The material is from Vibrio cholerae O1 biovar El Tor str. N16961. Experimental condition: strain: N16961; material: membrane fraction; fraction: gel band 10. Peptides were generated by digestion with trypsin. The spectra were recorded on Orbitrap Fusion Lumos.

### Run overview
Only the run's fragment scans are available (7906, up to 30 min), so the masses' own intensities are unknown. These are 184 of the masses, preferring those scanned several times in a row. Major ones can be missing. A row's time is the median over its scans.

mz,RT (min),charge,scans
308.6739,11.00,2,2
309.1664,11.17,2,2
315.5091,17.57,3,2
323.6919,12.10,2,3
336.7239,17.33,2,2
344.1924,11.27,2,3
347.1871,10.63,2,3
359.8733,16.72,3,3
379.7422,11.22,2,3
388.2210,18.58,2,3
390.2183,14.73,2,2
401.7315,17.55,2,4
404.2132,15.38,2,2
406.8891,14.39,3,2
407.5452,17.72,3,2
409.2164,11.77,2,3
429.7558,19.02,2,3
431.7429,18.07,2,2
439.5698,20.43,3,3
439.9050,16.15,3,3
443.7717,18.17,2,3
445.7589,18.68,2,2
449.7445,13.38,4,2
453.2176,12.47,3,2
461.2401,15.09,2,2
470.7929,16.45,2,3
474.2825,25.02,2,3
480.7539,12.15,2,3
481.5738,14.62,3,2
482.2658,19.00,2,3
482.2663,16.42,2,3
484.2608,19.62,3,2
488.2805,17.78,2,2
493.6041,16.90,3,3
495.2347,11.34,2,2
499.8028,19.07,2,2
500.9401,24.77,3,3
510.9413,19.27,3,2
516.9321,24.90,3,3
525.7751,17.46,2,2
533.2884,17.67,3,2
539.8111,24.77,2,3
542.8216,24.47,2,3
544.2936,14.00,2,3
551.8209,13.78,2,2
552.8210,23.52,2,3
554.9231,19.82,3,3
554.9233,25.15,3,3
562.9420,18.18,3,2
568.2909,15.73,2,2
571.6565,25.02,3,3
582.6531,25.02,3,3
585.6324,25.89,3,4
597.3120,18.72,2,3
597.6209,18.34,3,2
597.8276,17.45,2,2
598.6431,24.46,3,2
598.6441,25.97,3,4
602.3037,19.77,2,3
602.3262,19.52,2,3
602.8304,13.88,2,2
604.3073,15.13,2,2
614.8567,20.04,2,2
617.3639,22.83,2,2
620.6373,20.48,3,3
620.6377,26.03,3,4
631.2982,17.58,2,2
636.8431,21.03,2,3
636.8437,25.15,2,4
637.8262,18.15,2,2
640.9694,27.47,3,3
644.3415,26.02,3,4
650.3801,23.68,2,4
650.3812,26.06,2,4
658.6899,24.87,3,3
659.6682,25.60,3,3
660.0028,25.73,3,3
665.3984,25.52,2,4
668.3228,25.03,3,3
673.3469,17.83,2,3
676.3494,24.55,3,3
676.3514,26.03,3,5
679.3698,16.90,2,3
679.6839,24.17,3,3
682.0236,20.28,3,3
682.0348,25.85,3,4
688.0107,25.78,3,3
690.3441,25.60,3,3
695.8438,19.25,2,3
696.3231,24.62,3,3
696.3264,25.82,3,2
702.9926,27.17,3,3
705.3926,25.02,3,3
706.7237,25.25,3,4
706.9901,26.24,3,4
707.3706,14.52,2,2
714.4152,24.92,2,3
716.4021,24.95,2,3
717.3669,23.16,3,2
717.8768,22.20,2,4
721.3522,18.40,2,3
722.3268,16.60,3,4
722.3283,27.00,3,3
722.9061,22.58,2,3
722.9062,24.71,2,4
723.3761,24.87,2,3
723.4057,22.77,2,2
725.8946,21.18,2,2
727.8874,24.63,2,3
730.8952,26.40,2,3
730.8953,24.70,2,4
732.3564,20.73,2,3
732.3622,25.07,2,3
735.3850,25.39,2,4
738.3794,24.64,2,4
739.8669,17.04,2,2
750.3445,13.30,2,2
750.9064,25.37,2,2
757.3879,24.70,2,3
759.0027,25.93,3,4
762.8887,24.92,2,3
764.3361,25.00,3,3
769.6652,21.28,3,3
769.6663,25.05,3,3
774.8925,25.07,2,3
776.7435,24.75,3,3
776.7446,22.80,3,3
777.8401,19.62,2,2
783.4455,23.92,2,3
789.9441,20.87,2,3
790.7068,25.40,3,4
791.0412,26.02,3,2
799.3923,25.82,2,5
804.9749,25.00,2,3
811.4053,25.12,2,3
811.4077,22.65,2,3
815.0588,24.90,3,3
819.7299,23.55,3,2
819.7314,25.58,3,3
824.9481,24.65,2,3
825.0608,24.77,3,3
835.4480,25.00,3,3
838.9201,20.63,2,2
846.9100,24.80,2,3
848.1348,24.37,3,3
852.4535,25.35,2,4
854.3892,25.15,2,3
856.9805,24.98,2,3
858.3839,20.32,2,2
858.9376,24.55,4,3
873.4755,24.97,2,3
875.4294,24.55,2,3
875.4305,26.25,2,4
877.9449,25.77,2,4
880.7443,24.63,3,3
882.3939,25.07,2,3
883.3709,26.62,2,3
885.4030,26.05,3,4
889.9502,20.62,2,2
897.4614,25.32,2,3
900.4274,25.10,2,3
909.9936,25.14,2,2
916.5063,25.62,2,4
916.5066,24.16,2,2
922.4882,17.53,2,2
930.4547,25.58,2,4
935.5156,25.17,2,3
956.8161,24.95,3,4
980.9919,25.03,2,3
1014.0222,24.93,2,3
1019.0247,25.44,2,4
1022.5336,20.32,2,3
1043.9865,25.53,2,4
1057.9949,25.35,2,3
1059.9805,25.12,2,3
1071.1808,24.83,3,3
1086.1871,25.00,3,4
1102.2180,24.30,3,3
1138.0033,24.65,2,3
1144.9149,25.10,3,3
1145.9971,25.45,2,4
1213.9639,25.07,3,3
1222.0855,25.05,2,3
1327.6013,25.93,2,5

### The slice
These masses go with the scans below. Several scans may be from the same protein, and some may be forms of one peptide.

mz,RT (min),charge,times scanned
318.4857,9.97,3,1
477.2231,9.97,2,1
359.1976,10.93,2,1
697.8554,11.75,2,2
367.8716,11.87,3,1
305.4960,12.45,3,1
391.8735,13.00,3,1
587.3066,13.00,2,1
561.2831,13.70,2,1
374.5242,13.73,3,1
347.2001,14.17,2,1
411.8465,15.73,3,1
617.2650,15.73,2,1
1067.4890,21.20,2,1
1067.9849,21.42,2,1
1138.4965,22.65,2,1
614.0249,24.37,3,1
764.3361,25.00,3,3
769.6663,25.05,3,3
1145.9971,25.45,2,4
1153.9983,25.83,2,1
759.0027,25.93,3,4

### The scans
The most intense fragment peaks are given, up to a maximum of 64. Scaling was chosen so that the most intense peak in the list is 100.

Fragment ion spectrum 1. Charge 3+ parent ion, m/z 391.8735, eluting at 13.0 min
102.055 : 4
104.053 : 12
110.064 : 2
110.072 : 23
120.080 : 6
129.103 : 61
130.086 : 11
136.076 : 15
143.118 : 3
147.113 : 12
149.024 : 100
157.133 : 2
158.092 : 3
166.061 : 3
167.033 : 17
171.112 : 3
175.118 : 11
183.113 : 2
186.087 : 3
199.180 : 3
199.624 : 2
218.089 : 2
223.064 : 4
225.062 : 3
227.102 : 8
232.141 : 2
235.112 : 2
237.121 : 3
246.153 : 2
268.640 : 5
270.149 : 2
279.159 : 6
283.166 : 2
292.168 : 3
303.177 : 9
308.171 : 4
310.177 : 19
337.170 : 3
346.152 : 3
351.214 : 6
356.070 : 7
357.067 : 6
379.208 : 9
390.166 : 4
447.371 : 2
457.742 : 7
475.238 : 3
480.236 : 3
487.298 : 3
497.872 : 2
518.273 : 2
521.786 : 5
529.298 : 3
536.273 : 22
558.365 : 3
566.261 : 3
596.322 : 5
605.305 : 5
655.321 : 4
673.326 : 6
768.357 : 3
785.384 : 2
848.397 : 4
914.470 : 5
Peak annotations: 147.113 [y1], 310.177 [y2], 536.273 [y4], 268.640 [y4^2], 673.326 [y5], 337.170 [y5^2], 914.470 [y8], 457.742 [y8^2], 521.786 [y9^2], 129.103 [y1-H2O], 130.086 [y1-NH3], 292.168 [y2-H2O], 655.321 [y5-H2O], 308.171 [internal GIH], 379.208 [internal AGIH], 390.166 [internal PEY], 102.055 [Imm-E], 104.053 [Imm-M], 110.072 [Imm-H], 136.076 [Imm-Y]
Assignment: MKAGIHPEYK, probability 0.99

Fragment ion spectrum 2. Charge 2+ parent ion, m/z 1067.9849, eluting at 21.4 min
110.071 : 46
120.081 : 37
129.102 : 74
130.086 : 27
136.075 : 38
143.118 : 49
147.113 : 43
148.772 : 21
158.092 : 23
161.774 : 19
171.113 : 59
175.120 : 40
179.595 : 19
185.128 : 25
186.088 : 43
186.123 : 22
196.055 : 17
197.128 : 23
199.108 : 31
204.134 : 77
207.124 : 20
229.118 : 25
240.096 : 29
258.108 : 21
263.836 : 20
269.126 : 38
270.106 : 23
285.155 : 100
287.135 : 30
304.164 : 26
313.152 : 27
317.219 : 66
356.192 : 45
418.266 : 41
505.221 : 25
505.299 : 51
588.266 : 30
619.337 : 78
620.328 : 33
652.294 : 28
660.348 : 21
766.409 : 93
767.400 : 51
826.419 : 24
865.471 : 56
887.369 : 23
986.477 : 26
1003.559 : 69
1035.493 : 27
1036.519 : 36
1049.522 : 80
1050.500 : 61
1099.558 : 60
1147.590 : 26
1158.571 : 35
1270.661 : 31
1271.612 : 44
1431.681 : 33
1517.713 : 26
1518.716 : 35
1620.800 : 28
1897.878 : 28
Peak annotations: 147.113 [y1], 204.134 [y2], 317.219 [y3], 418.266 [y4], 505.299 [y5], 619.337 [y6], 766.409 [y7], 865.471 [y8], 1517.713 [y14], 171.113 [b2], 285.155 [b3], 356.192 [b4], 129.102 [y1-H2O], 130.086 [y1-NH3], 186.123 [y2-H2O], 143.118 [a2], 269.126 [internal NAT-H2O], 287.135 [internal NAT], 120.081 [Imm-F], 1518.716 [y14 iso1]
Assignment: AVNATC(+57.02)SC(+57.02)GNSFVFNSTLGK with an M+1 precursor, probability 0.75; AVNATC(+57.02)SC(+57.02)GN(+0.98)SFVFNSTLGK, probability 0.15
The extra dalton could be deamidation or an isotope peak.

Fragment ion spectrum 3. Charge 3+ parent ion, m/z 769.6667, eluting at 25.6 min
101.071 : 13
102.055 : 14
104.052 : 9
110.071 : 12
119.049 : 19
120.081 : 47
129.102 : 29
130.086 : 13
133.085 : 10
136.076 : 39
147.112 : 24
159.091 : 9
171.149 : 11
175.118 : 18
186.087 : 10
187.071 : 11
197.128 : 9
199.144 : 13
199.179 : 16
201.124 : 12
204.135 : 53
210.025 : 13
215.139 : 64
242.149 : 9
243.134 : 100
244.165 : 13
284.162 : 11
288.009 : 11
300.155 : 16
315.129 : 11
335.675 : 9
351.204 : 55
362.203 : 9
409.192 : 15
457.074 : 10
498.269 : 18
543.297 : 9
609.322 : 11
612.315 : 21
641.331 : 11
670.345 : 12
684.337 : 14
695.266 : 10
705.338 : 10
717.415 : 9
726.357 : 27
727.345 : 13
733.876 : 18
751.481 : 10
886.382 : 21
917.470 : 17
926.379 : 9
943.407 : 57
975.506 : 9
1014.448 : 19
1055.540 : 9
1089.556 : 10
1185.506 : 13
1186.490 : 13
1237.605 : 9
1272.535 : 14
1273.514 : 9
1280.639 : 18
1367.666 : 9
Peak annotations: 147.112 [y1], 204.135 [y2], 351.204 [y3], 498.269 [y4], 612.315 [y5], 726.357 [y6], 886.382 [y7], 943.407 [y8], 1014.448 [y9], 1185.506 [y11], 1272.535 [y12], 243.134 [b2], 670.345 [b6], 129.102 [y1-H2O], 130.086 [y1-NH3], 926.379 [y8-NH3], 215.139 [a2], 186.087 [internal NA], 187.071 [internal GE], 300.155 [internal EIG], 315.129 [internal GEQ], 101.071 [Imm-Q], 102.055 [Imm-E], 104.052 [Imm-M], 120.081 [Imm-F]
Assignment: LEIGEQM(+15.99)M(+15.99)ASGNAGC(+57.02)NNFFGK, probability 0.99

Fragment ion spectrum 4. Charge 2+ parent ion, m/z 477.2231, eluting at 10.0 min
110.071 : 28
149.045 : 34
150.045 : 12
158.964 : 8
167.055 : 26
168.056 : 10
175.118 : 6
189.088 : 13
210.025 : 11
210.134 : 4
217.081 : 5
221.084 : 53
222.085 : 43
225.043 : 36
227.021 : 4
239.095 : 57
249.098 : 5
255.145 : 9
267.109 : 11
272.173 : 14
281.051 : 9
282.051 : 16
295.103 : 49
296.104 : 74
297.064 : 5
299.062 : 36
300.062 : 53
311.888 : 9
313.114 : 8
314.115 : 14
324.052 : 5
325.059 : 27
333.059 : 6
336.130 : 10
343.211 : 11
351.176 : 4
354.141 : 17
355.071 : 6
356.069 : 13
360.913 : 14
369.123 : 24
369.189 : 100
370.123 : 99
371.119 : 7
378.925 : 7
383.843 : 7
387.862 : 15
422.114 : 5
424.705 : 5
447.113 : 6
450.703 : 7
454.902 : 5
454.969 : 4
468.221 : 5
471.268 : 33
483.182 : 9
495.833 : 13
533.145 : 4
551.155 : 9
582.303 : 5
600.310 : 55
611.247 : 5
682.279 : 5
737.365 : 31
Peak annotations: 175.118 [y1], 272.173 [y2], 343.211 [y3], 471.268 [y4], 600.310 [y5], 737.365 [y6], 369.189 [y6^2], 217.081 [b2], 354.141 [b3], 483.182 [b4], 611.247 [b5], 682.279 [b6], 255.145 [y2-NH3], 582.303 [y5-H2O], 424.705 [y7-H2O^2], 336.130 [b3-H2O], 189.088 [a2], 468.221 [prec-H2O^2], 110.071 [Imm-H]
Assignment: SEHEQAPR, probability 0.99

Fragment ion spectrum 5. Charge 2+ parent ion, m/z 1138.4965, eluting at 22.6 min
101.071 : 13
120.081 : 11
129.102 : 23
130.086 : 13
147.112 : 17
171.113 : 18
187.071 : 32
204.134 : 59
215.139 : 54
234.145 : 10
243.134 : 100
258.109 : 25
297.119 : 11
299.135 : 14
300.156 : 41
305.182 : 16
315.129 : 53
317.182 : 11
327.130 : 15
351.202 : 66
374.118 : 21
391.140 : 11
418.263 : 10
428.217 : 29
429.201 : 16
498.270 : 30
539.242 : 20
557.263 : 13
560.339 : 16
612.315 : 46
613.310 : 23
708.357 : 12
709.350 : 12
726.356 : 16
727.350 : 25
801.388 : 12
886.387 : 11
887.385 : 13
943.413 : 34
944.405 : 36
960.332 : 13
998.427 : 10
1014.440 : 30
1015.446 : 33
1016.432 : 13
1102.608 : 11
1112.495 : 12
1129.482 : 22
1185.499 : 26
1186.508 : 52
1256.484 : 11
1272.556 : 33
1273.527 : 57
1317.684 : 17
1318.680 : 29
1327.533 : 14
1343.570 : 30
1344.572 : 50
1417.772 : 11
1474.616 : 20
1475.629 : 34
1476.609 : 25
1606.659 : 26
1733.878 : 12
Against scan 3, the neutral mass is about 31.00 Da lighter. The peaks in common include that scan's b2, y1, y2, y3, y4 and y5.
Peak annotations: 147.112 [y1], 204.134 [y2], 351.202 [y3], 498.270 [y4], 612.315 [y5], 727.350 [y6], 887.385 [y7], 944.405 [y8], 1015.446 [y9], 1129.482 [y10], 1186.508 [y11], 1273.527 [y12], 1344.572 [y13], 1475.629 [y14], 1606.659 [y15], 243.134 [b2], 801.388 [b7], 129.102 [y1-H2O], 130.086 [y1-NH3], 998.427 [y9-NH3], 1256.484 [y12-NH3], 1327.533 [y13-NH3], 215.139 [a2], 171.113 [internal IG], 187.071 [internal GE], 258.109 [internal EQ], 297.119 [internal GEQ-H2O], 300.156 [internal EIG], 315.129 [internal GEQ], 428.217 [internal IGEQ], 429.201 [internal EIGE], 101.071 [Imm-Q], 120.081 [Imm-F]
Assignment: LEIGEQMMASGNAGC(+57.02)N(+0.98)NFFGK, probability 0.75; LEIGEQMMASGNAGC(+57.02)NN(+0.98)FFGK, probability 0.20
Localization is not certain.

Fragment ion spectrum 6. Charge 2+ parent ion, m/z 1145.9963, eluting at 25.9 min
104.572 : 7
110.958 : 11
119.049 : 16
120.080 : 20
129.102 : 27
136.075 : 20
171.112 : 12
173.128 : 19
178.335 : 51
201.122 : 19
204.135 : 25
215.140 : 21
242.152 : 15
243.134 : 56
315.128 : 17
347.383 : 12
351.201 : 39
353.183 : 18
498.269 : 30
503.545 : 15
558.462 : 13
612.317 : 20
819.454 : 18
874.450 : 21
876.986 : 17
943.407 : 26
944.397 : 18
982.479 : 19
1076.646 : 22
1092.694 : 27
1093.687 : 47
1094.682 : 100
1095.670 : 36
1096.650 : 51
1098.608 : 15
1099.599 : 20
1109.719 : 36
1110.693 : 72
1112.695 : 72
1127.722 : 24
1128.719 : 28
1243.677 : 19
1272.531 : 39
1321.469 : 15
Peak annotations: 204.135 [y2], 351.201 [y3], 498.269 [y4], 612.317 [y5], 943.407 [y8], 1272.531 [y12], 243.134 [b2], 129.102 [y1-H2O], 215.140 [a2], 315.128 [internal GEQ], 120.080 [Imm-F]
Assignment: LEIGEQMM(+15.99)ASGNAGC(+57.02)NNFFGK, probability 0.45; LEIGEQM(+15.99)MASGNAGC(+57.02)NNFFGK, probability 0.45
Localization is not certain.

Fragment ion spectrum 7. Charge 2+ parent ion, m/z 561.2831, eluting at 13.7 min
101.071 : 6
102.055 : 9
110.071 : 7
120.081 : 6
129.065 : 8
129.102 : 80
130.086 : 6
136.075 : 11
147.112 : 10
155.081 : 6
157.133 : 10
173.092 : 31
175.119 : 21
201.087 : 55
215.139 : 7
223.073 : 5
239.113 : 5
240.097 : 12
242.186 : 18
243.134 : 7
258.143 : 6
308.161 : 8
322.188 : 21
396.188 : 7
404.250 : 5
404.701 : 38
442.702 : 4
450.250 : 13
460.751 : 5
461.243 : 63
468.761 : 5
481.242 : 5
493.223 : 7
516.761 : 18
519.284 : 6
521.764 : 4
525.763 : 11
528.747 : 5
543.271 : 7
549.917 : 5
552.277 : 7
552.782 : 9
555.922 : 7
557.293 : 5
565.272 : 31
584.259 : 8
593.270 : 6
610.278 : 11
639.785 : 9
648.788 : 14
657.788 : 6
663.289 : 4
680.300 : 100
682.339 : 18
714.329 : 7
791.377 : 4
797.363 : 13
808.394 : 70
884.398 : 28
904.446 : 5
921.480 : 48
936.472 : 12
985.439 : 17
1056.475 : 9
Peak annotations: 175.119 [y1], 322.188 [y2], 450.250 [y3], 565.272 [y4], 680.300 [y5], 808.394 [y6], 404.701 [y6^2], 921.480 [y7], 461.243 [y7^2], 525.763 [y8^2], 201.087 [b2], 557.293 [b5], 396.188 [y6-NH3^2], 904.446 [y7-NH3], 516.761 [y8-H2O^2], 173.092 [a2], 552.277 [prec-H2O^2], 215.139 [internal EL-CO], 242.186 [internal LK], 243.134 [internal EL], 101.071 [Imm-Q], 102.055 [Imm-E], 120.081 [Imm-F], 552.782 [prec-H2O^2 iso1]
Assignment: AELKDN(+0.98)QFR, probability 0.95

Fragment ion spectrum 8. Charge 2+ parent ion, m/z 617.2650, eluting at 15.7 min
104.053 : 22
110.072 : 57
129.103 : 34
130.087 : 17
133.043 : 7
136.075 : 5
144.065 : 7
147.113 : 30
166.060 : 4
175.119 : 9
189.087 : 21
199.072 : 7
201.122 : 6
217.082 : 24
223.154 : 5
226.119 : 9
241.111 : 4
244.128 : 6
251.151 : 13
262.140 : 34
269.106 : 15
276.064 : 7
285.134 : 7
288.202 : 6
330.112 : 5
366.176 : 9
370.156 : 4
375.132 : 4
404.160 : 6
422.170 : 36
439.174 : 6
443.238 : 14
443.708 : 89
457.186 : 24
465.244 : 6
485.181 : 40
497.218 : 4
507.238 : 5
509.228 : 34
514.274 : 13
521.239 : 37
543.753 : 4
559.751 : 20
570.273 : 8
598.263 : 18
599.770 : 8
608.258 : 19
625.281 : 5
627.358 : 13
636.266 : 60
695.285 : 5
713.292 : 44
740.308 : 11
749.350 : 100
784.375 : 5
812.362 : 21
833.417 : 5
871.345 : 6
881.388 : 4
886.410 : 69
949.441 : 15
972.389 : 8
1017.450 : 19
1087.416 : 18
Peak annotations: 147.113 [y1], 262.140 [y2], 422.170 [y3], 521.239 [y4], 636.266 [y5], 749.350 [y6], 886.410 [y7], 443.708 [y7^2], 1017.450 [y8], 509.228 [y8^2], 559.751 [y9^2], 217.082 [b2], 485.181 [b4], 598.263 [b5], 713.292 [b6], 812.362 [b7], 972.389 [b8], 1087.416 [b9], 129.103 [y1-H2O], 130.087 [y1-NH3], 244.128 [y2-H2O], 404.160 [y3-H2O], 366.176 [y6-H2O^2], 199.072 [b2-H2O], 330.112 [b3-H2O], 695.285 [b6-H2O], 189.087 [a2], 457.186 [a4], 570.273 [a5], 608.258 [prec-H2O^2], 223.154 [internal HL-CO], 241.111 [internal MH-CO], 251.151 [internal HL], 269.106 [internal MH], 276.064 [internal C(+57.02)D], 370.156 [internal TMH], 375.132 [internal DVC(+57.02)], 465.244 [internal HLDV], 497.218 [internal MHLD], 104.053 [Imm-M], 110.072 [Imm-H], 133.043 [Imm-C(cam)]
Assignment: DTMHLDVC(+57.02)DK, probability 0.99

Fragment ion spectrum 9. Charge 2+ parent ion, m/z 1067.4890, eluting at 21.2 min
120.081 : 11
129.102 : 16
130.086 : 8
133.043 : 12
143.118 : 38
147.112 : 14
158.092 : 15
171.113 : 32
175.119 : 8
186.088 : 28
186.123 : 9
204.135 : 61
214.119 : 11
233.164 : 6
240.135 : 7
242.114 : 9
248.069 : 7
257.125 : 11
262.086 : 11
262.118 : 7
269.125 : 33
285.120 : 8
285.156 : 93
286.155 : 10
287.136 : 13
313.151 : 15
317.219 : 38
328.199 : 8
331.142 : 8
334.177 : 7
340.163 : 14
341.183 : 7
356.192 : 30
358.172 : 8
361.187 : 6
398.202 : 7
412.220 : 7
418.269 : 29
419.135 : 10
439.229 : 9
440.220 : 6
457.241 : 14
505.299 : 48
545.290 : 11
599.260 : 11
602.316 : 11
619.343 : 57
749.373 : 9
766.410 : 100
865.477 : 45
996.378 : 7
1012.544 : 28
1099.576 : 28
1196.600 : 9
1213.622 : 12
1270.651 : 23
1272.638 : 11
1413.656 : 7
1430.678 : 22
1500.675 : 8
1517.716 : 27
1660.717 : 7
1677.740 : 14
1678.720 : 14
Peak annotations: 147.112 [y1], 204.135 [y2], 317.219 [y3], 418.269 [y4], 505.299 [y5], 619.343 [y6], 766.410 [y7], 865.477 [y8], 1012.544 [y9], 1099.576 [y10], 1213.622 [y11], 1270.651 [y12], 1430.678 [y13], 1517.716 [y14], 1677.740 [y15], 171.113 [b2], 285.156 [b3], 356.192 [b4], 457.241 [b5], 129.102 [y1-H2O], 130.086 [y1-NH3], 186.123 [y2-H2O], 602.316 [y6-NH3], 1196.600 [y11-NH3], 1413.656 [y13-NH3], 1500.675 [y14-NH3], 1660.717 [y15-NH3], 439.229 [b5-H2O], 599.260 [b6-H2O], 143.118 [a2], 328.199 [a4], 158.092 [internal NA-CO], 186.088 [internal NA], 214.119 [internal VN], 248.069 [internal C(+57.02)S], 262.086 [internal TC(+57.02)], 262.118 [internal FN], 269.125 [internal NAT-H2O], 287.136 [internal NAT], 334.177 [internal SFV], 361.187 [internal VFN], 419.135 [internal SC(+57.02)GN], 120.081 [Imm-F], 133.043 [Imm-C(cam)]
Assignment: AVNATC(+57.02)SC(+57.02)GNSFVFNSTLGK, probability 0.99

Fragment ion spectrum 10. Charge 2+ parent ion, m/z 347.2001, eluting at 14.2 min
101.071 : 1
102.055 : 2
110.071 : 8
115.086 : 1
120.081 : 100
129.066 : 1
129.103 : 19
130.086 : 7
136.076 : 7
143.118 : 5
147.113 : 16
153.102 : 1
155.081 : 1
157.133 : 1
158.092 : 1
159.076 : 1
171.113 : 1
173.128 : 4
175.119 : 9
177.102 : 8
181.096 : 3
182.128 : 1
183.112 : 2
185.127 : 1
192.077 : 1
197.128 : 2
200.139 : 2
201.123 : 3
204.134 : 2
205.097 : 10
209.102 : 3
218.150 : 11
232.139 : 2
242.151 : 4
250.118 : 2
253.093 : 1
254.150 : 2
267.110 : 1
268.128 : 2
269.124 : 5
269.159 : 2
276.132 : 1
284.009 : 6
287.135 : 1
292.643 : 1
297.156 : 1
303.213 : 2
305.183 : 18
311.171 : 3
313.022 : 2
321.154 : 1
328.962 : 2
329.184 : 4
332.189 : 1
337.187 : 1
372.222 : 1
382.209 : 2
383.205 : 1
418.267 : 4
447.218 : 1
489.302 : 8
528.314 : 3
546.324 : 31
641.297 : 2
Peak annotations: 147.113 [y1], 218.150 [y2], 305.183 [y3], 418.267 [y4], 489.302 [y5], 546.324 [y6], 205.097 [b2], 276.132 [b3], 129.103 [y1-H2O], 130.086 [y1-NH3], 200.139 [y2-H2O], 201.123 [y2-NH3], 528.314 [y6-H2O], 177.102 [a2], 101.071 [internal GA-CO], 129.066 [internal GA], 157.133 [internal AL-CO], 159.076 [internal SA], 185.127 [internal AL], 242.151 [internal GAL], 329.184 [internal GALS], 120.081 [Imm-F]
Assignment: FGALSAK, probability 0.99

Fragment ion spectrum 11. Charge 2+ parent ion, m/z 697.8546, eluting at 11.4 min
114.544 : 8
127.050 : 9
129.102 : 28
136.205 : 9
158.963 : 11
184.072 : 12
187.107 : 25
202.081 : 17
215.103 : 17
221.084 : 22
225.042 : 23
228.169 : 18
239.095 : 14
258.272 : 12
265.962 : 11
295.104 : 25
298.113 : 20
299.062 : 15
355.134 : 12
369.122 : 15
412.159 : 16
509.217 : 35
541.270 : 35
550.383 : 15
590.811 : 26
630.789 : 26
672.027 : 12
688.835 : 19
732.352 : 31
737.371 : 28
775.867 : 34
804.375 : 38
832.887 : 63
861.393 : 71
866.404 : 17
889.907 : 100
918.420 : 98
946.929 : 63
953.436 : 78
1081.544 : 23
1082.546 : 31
Peak annotations: 737.371 [y6], 866.404 [y7], 953.436 [y8], 1081.544 [y9], 541.270 [y9^2], 590.811 [y10^2], 215.103 [b2], 187.107 [a2]
Assignment: DVVKSEHEQAPR, probability 0.90

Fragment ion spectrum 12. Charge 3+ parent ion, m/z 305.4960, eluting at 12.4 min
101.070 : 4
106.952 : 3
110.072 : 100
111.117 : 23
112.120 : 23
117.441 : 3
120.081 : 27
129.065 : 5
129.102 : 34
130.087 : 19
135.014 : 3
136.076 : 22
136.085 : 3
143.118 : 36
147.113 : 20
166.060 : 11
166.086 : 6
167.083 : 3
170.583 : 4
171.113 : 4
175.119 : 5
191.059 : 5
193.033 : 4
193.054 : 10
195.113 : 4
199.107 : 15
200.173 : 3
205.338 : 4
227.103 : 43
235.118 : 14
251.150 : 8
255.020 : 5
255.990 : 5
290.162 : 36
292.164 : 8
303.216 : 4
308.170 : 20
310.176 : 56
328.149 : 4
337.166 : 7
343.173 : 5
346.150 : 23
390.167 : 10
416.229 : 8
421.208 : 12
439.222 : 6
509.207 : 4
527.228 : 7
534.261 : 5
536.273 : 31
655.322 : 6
Relative to scan 1, this peptide measures about 259.13 Da lighter. Recurring here: scan 1's y1, y2, y4 and y5^2.
Peak annotations: 147.113 [y1], 310.176 [y2], 439.222 [y3], 536.273 [y4], 337.166 [y5^2], 129.065 [b2], 129.102 [y1-H2O], 130.087 [y1-NH3], 292.164 [y2-H2O], 421.208 [y3-H2O], 655.322 [y5-H2O], 101.070 [a2], 308.170 [internal GIH], 390.167 [internal PEY], 527.228 [internal HPEY], 110.072 [Imm-H], 136.076 [Imm-Y]
Assignment: AGIHPEYK, probability 0.99

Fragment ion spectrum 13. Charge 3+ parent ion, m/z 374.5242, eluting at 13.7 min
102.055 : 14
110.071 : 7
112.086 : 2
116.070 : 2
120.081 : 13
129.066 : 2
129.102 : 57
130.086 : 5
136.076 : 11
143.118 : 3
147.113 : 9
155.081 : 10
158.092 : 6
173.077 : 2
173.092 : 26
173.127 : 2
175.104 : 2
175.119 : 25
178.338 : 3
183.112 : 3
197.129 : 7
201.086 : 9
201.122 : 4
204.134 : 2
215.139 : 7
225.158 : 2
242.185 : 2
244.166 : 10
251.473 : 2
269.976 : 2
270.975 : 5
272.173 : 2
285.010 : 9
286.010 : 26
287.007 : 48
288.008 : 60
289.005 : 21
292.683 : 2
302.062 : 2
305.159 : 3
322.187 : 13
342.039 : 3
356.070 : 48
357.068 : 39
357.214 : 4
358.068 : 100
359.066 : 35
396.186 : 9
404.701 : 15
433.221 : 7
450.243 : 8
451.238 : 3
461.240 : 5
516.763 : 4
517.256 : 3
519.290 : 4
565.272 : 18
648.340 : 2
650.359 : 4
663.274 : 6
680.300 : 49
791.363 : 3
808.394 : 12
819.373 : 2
Same neutral mass as scan 7, in a different charge state and at about the same time. Recurring here: scan 7's y1, y2, y3, y4, y5, y6, y6^2 and y7^2.
Peak annotations: 175.119 [y1], 322.187 [y2], 450.243 [y3], 565.272 [y4], 680.300 [y5], 808.394 [y6], 404.701 [y6^2], 461.240 [y7^2], 201.086 [b2], 158.092 [y1-NH3], 305.159 [y2-NH3], 433.221 [y3-NH3], 663.274 [y5-NH3], 791.363 [y6-NH3], 396.186 [y6-NH3^2], 516.763 [y8-H2O^2], 517.256 [y8-NH3^2], 173.092 [a2], 357.214 [internal LKD], 102.055 [Imm-E], 112.086 [Imm-R-NH3], 120.081 [Imm-F]
Assignment: AELKDN(+0.98)QFR, probability 0.90; AELKDNQ(+0.98)FR, probability 0.05
Localization is not certain.

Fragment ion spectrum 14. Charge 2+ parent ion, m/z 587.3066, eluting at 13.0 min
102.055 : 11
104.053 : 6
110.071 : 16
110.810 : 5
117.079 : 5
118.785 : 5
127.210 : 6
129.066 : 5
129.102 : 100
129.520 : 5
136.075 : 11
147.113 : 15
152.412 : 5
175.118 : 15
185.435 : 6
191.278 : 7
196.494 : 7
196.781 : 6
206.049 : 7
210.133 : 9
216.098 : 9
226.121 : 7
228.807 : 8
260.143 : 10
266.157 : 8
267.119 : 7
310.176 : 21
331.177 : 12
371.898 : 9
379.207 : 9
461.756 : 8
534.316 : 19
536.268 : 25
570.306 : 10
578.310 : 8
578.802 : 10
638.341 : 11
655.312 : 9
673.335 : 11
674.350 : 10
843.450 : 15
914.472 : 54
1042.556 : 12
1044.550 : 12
Same neutral mass as scan 1, in a different charge state and at about the same time. The peaks in common include scan 1's y1, y2, y4, y5 and y8.
Peak annotations: 147.113 [y1], 310.176 [y2], 536.268 [y4], 673.335 [y5], 843.450 [y7], 914.472 [y8], 1042.556 [y9], 260.143 [b2], 331.177 [b3], 638.341 [b6], 129.102 [y1-H2O], 655.312 [y5-H2O], 578.310 [prec-H2O^2], 578.802 [prec-NH3^2], 129.066 [internal AG], 379.207 [internal AGIH], 102.055 [Imm-E], 104.053 [Imm-M], 110.071 [Imm-H], 136.075 [Imm-Y]
Assignment: MKAGIHPEYK, probability 0.99

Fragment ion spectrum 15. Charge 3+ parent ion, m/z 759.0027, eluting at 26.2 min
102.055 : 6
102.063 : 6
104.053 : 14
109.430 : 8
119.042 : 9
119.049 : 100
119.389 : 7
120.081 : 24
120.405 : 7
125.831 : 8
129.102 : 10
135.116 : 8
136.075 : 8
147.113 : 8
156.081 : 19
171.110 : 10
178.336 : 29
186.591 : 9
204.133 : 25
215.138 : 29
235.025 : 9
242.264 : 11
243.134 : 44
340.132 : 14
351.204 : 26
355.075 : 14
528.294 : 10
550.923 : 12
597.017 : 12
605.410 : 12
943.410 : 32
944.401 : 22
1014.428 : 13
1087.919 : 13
Relative to scan 3, this peptide measures about 31.99 Da lighter. Shared peaks include scan 3's b2, y1, y2, y3, y8 and y9.
Peak annotations: 147.113 [y1], 204.133 [y2], 351.204 [y3], 943.410 [y8], 1014.428 [y9], 243.134 [b2], 129.102 [y1-H2O], 215.138 [a2], 102.055 [Imm-E], 104.053 [Imm-M], 120.081 [Imm-F]
Assignment: LEIGEQMMASGNAGC(+57.02)NNFFGK, probability 0.90

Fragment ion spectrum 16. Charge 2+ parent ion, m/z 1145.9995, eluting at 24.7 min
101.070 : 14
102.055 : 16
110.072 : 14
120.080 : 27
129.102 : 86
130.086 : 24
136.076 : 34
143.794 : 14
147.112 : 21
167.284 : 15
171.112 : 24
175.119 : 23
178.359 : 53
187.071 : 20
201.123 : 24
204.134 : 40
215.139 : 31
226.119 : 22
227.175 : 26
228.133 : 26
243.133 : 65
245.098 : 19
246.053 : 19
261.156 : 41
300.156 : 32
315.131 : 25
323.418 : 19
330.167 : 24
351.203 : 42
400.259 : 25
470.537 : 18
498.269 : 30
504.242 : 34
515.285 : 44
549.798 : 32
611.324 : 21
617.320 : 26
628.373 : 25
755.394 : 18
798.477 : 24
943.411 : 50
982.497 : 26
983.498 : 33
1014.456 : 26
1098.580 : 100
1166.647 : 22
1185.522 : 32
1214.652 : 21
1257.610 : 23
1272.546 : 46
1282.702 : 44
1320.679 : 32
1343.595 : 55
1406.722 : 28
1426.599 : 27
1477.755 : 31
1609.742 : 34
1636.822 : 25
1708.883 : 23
Relative to scan 3, this peptide measures about 15.99 Da lighter. Recurring here: scan 3's y1, y2, y3, y4, y8, y9, y11 and y12.
Peak annotations: 147.112 [y1], 204.134 [y2], 351.203 [y3], 498.269 [y4], 943.411 [y8], 1014.456 [y9], 1185.522 [y11], 1272.546 [y12], 1343.595 [y13], 243.133 [b2], 129.102 [y1-H2O], 130.086 [y1-NH3], 215.139 [a2], 300.156 [internal EIG], 315.131 [internal GEQ], 101.070 [Imm-Q], 102.055 [Imm-E], 120.080 [Imm-F]
Assignment: LEIGEQM(+15.99)MASGNAGC(+57.02)NNFFGK, probability 0.50; LEIGEQMM(+15.99)ASGNAGC(+57.02)NNFFGK, probability 0.45
Localization is not certain.
Apparently also in the isolation window: KATVDLGLNADIALGDGTVSTYFQHDILNENK/3 at m/z 1144.91, with 261.156 [y2], 504.242 [y4], 515.285 [b5], 798.477 [b8], 982.497 [y8], 1098.580 [b11], 1282.702 [b13]

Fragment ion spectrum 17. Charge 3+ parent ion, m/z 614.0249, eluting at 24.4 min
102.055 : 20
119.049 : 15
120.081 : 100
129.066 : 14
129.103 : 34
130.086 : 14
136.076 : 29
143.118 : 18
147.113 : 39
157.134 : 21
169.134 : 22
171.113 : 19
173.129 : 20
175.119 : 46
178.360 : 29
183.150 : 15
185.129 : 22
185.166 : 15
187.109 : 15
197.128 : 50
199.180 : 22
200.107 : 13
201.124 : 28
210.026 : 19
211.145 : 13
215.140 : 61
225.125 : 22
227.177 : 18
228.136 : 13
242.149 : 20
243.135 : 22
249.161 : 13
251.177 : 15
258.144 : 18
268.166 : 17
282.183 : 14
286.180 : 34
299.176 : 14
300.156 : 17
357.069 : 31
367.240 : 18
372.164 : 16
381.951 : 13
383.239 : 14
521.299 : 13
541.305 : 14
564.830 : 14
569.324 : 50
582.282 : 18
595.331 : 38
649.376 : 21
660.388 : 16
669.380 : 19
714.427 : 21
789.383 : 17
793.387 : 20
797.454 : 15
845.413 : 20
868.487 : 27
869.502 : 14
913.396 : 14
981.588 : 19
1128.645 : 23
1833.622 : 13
Peak annotations: 147.113 [y1], 173.129 [y3^2], 660.388 [y6], 797.454 [y7], 868.487 [y8], 1128.645 [y10], 564.830 [y10^2], 714.427 [y13^2], 243.135 [b2], 300.156 [b3], 129.103 [y1-H2O], 130.086 [y1-NH3], 225.125 [b2-H2O], 102.055 [a1], 215.140 [a2], 258.144 [internal GLS], 120.081 [Imm-F]
Assignment: ELGLSLVFIAHDLSVVK, probability 0.99

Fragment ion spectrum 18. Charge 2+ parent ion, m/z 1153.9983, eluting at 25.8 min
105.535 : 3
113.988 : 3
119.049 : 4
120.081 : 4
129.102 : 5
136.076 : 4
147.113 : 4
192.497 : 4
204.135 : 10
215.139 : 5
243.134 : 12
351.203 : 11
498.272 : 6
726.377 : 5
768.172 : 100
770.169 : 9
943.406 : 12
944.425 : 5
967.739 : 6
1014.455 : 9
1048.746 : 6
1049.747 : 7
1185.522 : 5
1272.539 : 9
Same neutral mass as scan 3, in a different charge state and at about the same time. The peaks in common include that scan's y1, y2, y3, y4, y8, y9, y11 and y12.
Peak annotations: 147.113 [y1], 204.135 [y2], 351.203 [y3], 498.272 [y4], 943.406 [y8], 1014.455 [y9], 1185.522 [y11], 1272.539 [y12], 243.134 [b2], 129.102 [y1-H2O], 215.139 [a2], 120.081 [Imm-F]
Assignment: LEIGEQM(+15.99)M(+15.99)ASGNAGC(+57.02)NNFFGK, probability 0.90

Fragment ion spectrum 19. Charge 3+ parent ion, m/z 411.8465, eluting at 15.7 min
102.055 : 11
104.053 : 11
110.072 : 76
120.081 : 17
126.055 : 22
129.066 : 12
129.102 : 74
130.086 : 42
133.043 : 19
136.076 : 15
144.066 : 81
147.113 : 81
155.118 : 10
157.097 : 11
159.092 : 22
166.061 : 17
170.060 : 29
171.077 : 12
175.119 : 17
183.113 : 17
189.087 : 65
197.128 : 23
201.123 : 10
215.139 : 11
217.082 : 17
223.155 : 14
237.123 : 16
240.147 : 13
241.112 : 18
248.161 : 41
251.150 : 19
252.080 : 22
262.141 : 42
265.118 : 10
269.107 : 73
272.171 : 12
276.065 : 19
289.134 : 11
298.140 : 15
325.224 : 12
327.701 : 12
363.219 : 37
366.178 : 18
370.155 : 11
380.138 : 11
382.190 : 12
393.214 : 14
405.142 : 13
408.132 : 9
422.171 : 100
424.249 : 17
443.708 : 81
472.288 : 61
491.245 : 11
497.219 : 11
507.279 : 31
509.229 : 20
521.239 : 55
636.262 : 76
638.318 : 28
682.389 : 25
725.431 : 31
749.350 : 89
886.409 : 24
The same neutral mass as scan 8, in a different charge state and at about the same time. The peaks in common include scan 8's y2, y3, y4, y5, y6, y7, y7^2 and y8^2.
Peak annotations: 147.113 [y1], 262.141 [y2], 422.171 [y3], 521.239 [y4], 636.262 [y5], 749.350 [y6], 886.409 [y7], 443.708 [y7^2], 509.229 [y8^2], 217.082 [b2], 129.102 [y1-H2O], 130.086 [y1-NH3], 405.142 [y3-NH3], 366.178 [y6-H2O^2], 189.087 [a2], 223.155 [internal HL-CO], 241.112 [internal MH-CO], 251.150 [internal HL], 269.107 [internal MH], 276.065 [internal C(+57.02)D], 370.155 [internal TMH], 382.190 [internal MHL], 497.219 [internal MHLD], 104.053 [Imm-M], 110.072 [Imm-H], 133.043 [Imm-C(cam)]
Assignment: DTMHLDVC(+57.02)DK, probability 0.99

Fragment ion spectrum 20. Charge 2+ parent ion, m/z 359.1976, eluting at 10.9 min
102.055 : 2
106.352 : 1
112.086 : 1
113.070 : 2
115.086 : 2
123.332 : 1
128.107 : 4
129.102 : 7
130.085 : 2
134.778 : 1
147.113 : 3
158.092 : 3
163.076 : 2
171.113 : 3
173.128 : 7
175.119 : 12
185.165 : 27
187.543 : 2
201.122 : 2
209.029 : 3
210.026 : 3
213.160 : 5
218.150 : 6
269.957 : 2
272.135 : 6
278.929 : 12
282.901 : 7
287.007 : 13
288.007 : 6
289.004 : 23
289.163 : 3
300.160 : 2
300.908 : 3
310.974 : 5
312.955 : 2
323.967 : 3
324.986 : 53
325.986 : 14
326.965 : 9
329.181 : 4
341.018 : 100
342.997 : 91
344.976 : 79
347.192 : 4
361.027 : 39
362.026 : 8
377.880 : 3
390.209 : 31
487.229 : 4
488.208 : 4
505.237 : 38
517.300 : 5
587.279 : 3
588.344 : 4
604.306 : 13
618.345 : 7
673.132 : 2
Peak annotations: 175.119 [y1], 289.163 [y3], 390.209 [y4], 505.237 [y5], 604.306 [y6], 213.160 [b2], 158.092 [y1-NH3], 272.135 [y3-NH3], 487.229 [y5-H2O], 488.208 [y5-NH3], 587.279 [y6-NH3], 185.165 [a2], 112.086 [Imm-R-NH3]
Assignment: IVDTGGR, probability 0.99

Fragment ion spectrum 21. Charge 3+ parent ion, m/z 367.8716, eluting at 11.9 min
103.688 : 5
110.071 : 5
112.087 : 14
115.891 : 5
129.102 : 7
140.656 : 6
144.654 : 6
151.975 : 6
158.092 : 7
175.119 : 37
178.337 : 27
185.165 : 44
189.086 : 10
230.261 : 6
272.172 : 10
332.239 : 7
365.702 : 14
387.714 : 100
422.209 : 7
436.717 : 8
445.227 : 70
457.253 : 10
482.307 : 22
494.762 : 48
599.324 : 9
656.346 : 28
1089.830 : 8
Peak annotations: 175.119 [y1], 387.714 [y7^2], 445.227 [y8^2], 494.762 [y9^2], 158.092 [y1-NH3], 599.324 [y5-NH3], 656.346 [y6-NH3], 436.717 [y8-NH3^2], 185.165 [a2], 112.087 [Imm-R-NH3]
Assignment: IVDTGGRVER, probability 0.90

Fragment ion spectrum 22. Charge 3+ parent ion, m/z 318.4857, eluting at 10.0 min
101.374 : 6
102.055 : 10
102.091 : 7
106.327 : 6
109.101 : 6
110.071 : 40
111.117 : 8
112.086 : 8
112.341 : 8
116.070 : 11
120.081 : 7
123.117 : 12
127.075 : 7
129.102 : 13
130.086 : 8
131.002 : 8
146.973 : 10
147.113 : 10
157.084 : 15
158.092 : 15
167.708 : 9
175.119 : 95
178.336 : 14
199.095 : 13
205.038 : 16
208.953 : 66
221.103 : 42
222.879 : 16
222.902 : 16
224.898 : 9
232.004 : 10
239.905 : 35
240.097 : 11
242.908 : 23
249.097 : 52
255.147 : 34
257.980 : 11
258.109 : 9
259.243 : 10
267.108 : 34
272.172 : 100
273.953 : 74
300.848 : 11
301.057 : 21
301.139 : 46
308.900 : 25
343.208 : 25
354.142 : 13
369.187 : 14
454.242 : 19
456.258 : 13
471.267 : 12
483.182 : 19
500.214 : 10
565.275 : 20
The same neutral mass as scan 4, at another charge and at about the same time. Shared peaks include scan 4's b3, b4, y1, y2, y3, y4 and y6^2.
Peak annotations: 175.119 [y1], 272.172 [y2], 343.208 [y3], 471.267 [y4], 369.187 [y6^2], 354.142 [b3], 483.182 [b4], 158.092 [y1-NH3], 255.147 [y2-NH3], 454.242 [y4-NH3], 102.055 [Imm-E], 110.071 [Imm-H], 112.086 [Imm-R-NH3]
Assignment: SEHEQAPR, probability 0.99

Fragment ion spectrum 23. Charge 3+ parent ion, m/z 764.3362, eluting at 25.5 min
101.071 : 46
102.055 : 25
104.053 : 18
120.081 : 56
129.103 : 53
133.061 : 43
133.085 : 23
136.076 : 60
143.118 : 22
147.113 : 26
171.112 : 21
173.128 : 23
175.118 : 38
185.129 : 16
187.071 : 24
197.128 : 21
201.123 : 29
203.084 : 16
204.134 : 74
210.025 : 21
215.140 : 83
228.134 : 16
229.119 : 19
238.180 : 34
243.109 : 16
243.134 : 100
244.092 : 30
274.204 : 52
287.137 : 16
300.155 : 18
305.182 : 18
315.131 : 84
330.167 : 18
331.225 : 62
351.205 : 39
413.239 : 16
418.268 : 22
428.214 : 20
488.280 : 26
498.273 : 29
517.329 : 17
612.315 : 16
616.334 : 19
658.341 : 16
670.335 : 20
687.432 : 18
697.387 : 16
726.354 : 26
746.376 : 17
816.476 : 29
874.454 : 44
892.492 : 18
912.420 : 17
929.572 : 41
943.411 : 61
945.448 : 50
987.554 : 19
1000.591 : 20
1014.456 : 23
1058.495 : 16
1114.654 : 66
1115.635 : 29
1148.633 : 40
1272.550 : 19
Compared with scan 3, the neutral mass is about 15.99 Da lighter. Recurring here: scan 3's y2, y3, y4, y5, y6, y8, y9 and y12.
Peak annotations: 147.113 [y1], 204.134 [y2], 351.205 [y3], 498.273 [y4], 612.315 [y5], 726.354 [y6], 943.411 [y8], 1014.456 [y9], 1272.550 [y12], 243.134 [b2], 413.239 [b4], 670.335 [b6], 129.103 [y1-H2O], 215.140 [a2], 243.109 [internal GNA], 300.155 [internal EIG], 428.214 [internal IGEQ], 101.071 [Imm-Q], 102.055 [Imm-E], 104.053 [Imm-M], 120.081 [Imm-F]
Assignment: LEIGEQMM(+15.99)ASGNAGC(+57.02)NNFFGK, probability 0.60; LEIGEQM(+15.99)MASGNAGC(+57.02)NNFFGK, probability 0.40
Localization is not certain.
Apparently also in the isolation window: ADQVNALEAVVIASK/2 at m/z 764.43, with 187.071 [b2], 305.182 [y3], 315.131 [b3], 418.268 [y4], 929.572 [y9], 1114.654 [y11]

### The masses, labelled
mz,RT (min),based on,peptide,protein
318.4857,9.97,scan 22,SEHEQAPR,Heat shock protein HslJ (Q9KRH9)
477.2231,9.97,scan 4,SEHEQAPR,Heat shock protein HslJ (Q9KRH9)
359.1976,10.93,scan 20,IVDTGGR,rpmE
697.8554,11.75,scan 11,DVVKSEHEQAPR,Heat shock protein HslJ (Q9KRH9)
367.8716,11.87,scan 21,IVDTGGRVER,rpmE
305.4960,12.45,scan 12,AGIHPEYK,rpmE
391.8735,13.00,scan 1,MKAGIHPEYK,rpmE
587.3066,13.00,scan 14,MKAGIHPEYK,rpmE
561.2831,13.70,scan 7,AELKDN(+0.98)QFR,Heat shock protein HslJ (Q9KRH9)
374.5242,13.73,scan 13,AELKDN(+0.98)QFR (site uncertain),Heat shock protein HslJ (Q9KRH9)
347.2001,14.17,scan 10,FGALSAK,rpmE
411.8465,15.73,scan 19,DTMHLDVC(+57.02)DK,rpmE
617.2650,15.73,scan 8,DTMHLDVC(+57.02)DK,rpmE
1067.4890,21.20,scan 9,AVNATC(+57.02)SC(+57.02)GNSFVFNSTLGK,rpmE
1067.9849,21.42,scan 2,AVNATC(+57.02)SC(+57.02)GNSFVFNSTLGK with an M+1 precursor (uncertain),rpmE
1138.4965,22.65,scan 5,LEIGEQMMASGNAGC(+57.02)N(+0.98)NFFGK (site uncertain),Heat shock protein HslJ (Q9KRH9)
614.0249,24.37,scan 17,ELGLSLVFIAHDLSVVK,"Oligopeptide ABC transporter, ATP-binding protein (Q9KT10)"
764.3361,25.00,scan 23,LEIGEQMM(+15.99)ASGNAGC(+57.02)NNFFGK (site uncertain),Heat shock protein HslJ (Q9KRH9)
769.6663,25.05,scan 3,LEIGEQM(+15.99)M(+15.99)ASGNAGC(+57.02)NNFFGK,Heat shock protein HslJ (Q9KRH9)
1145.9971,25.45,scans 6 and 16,LEIGEQM(+15.99)MASGNAGC(+57.02)NNFFGK (site uncertain),Heat shock protein HslJ (Q9KRH9)
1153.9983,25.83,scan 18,LEIGEQM(+15.99)M(+15.99)ASGNAGC(+57.02)NNFFGK,Heat shock protein HslJ (Q9KRH9)
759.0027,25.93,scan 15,LEIGEQMMASGNAGC(+57.02)NNFFGK,Heat shock protein HslJ (Q9KRH9)

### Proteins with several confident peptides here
- Scans 1, 2, 8, 9, 10, 12, 14, 19, 20 and 21: 7 peptides of Large ribosomal subunit protein bL31 (rpmE, Q9KNQ2). These scans cover residues 1-40, 51-60 and 65-71 of its 72 residues.
- Scans 3, 4, 5, 6, 7, 11, 13, 15, 16, 18, 22 and 23: 4 peptides of Heat shock protein HslJ (VC_1663, Q9KRH9). These scans cover residues 49-90 of its 147 residues.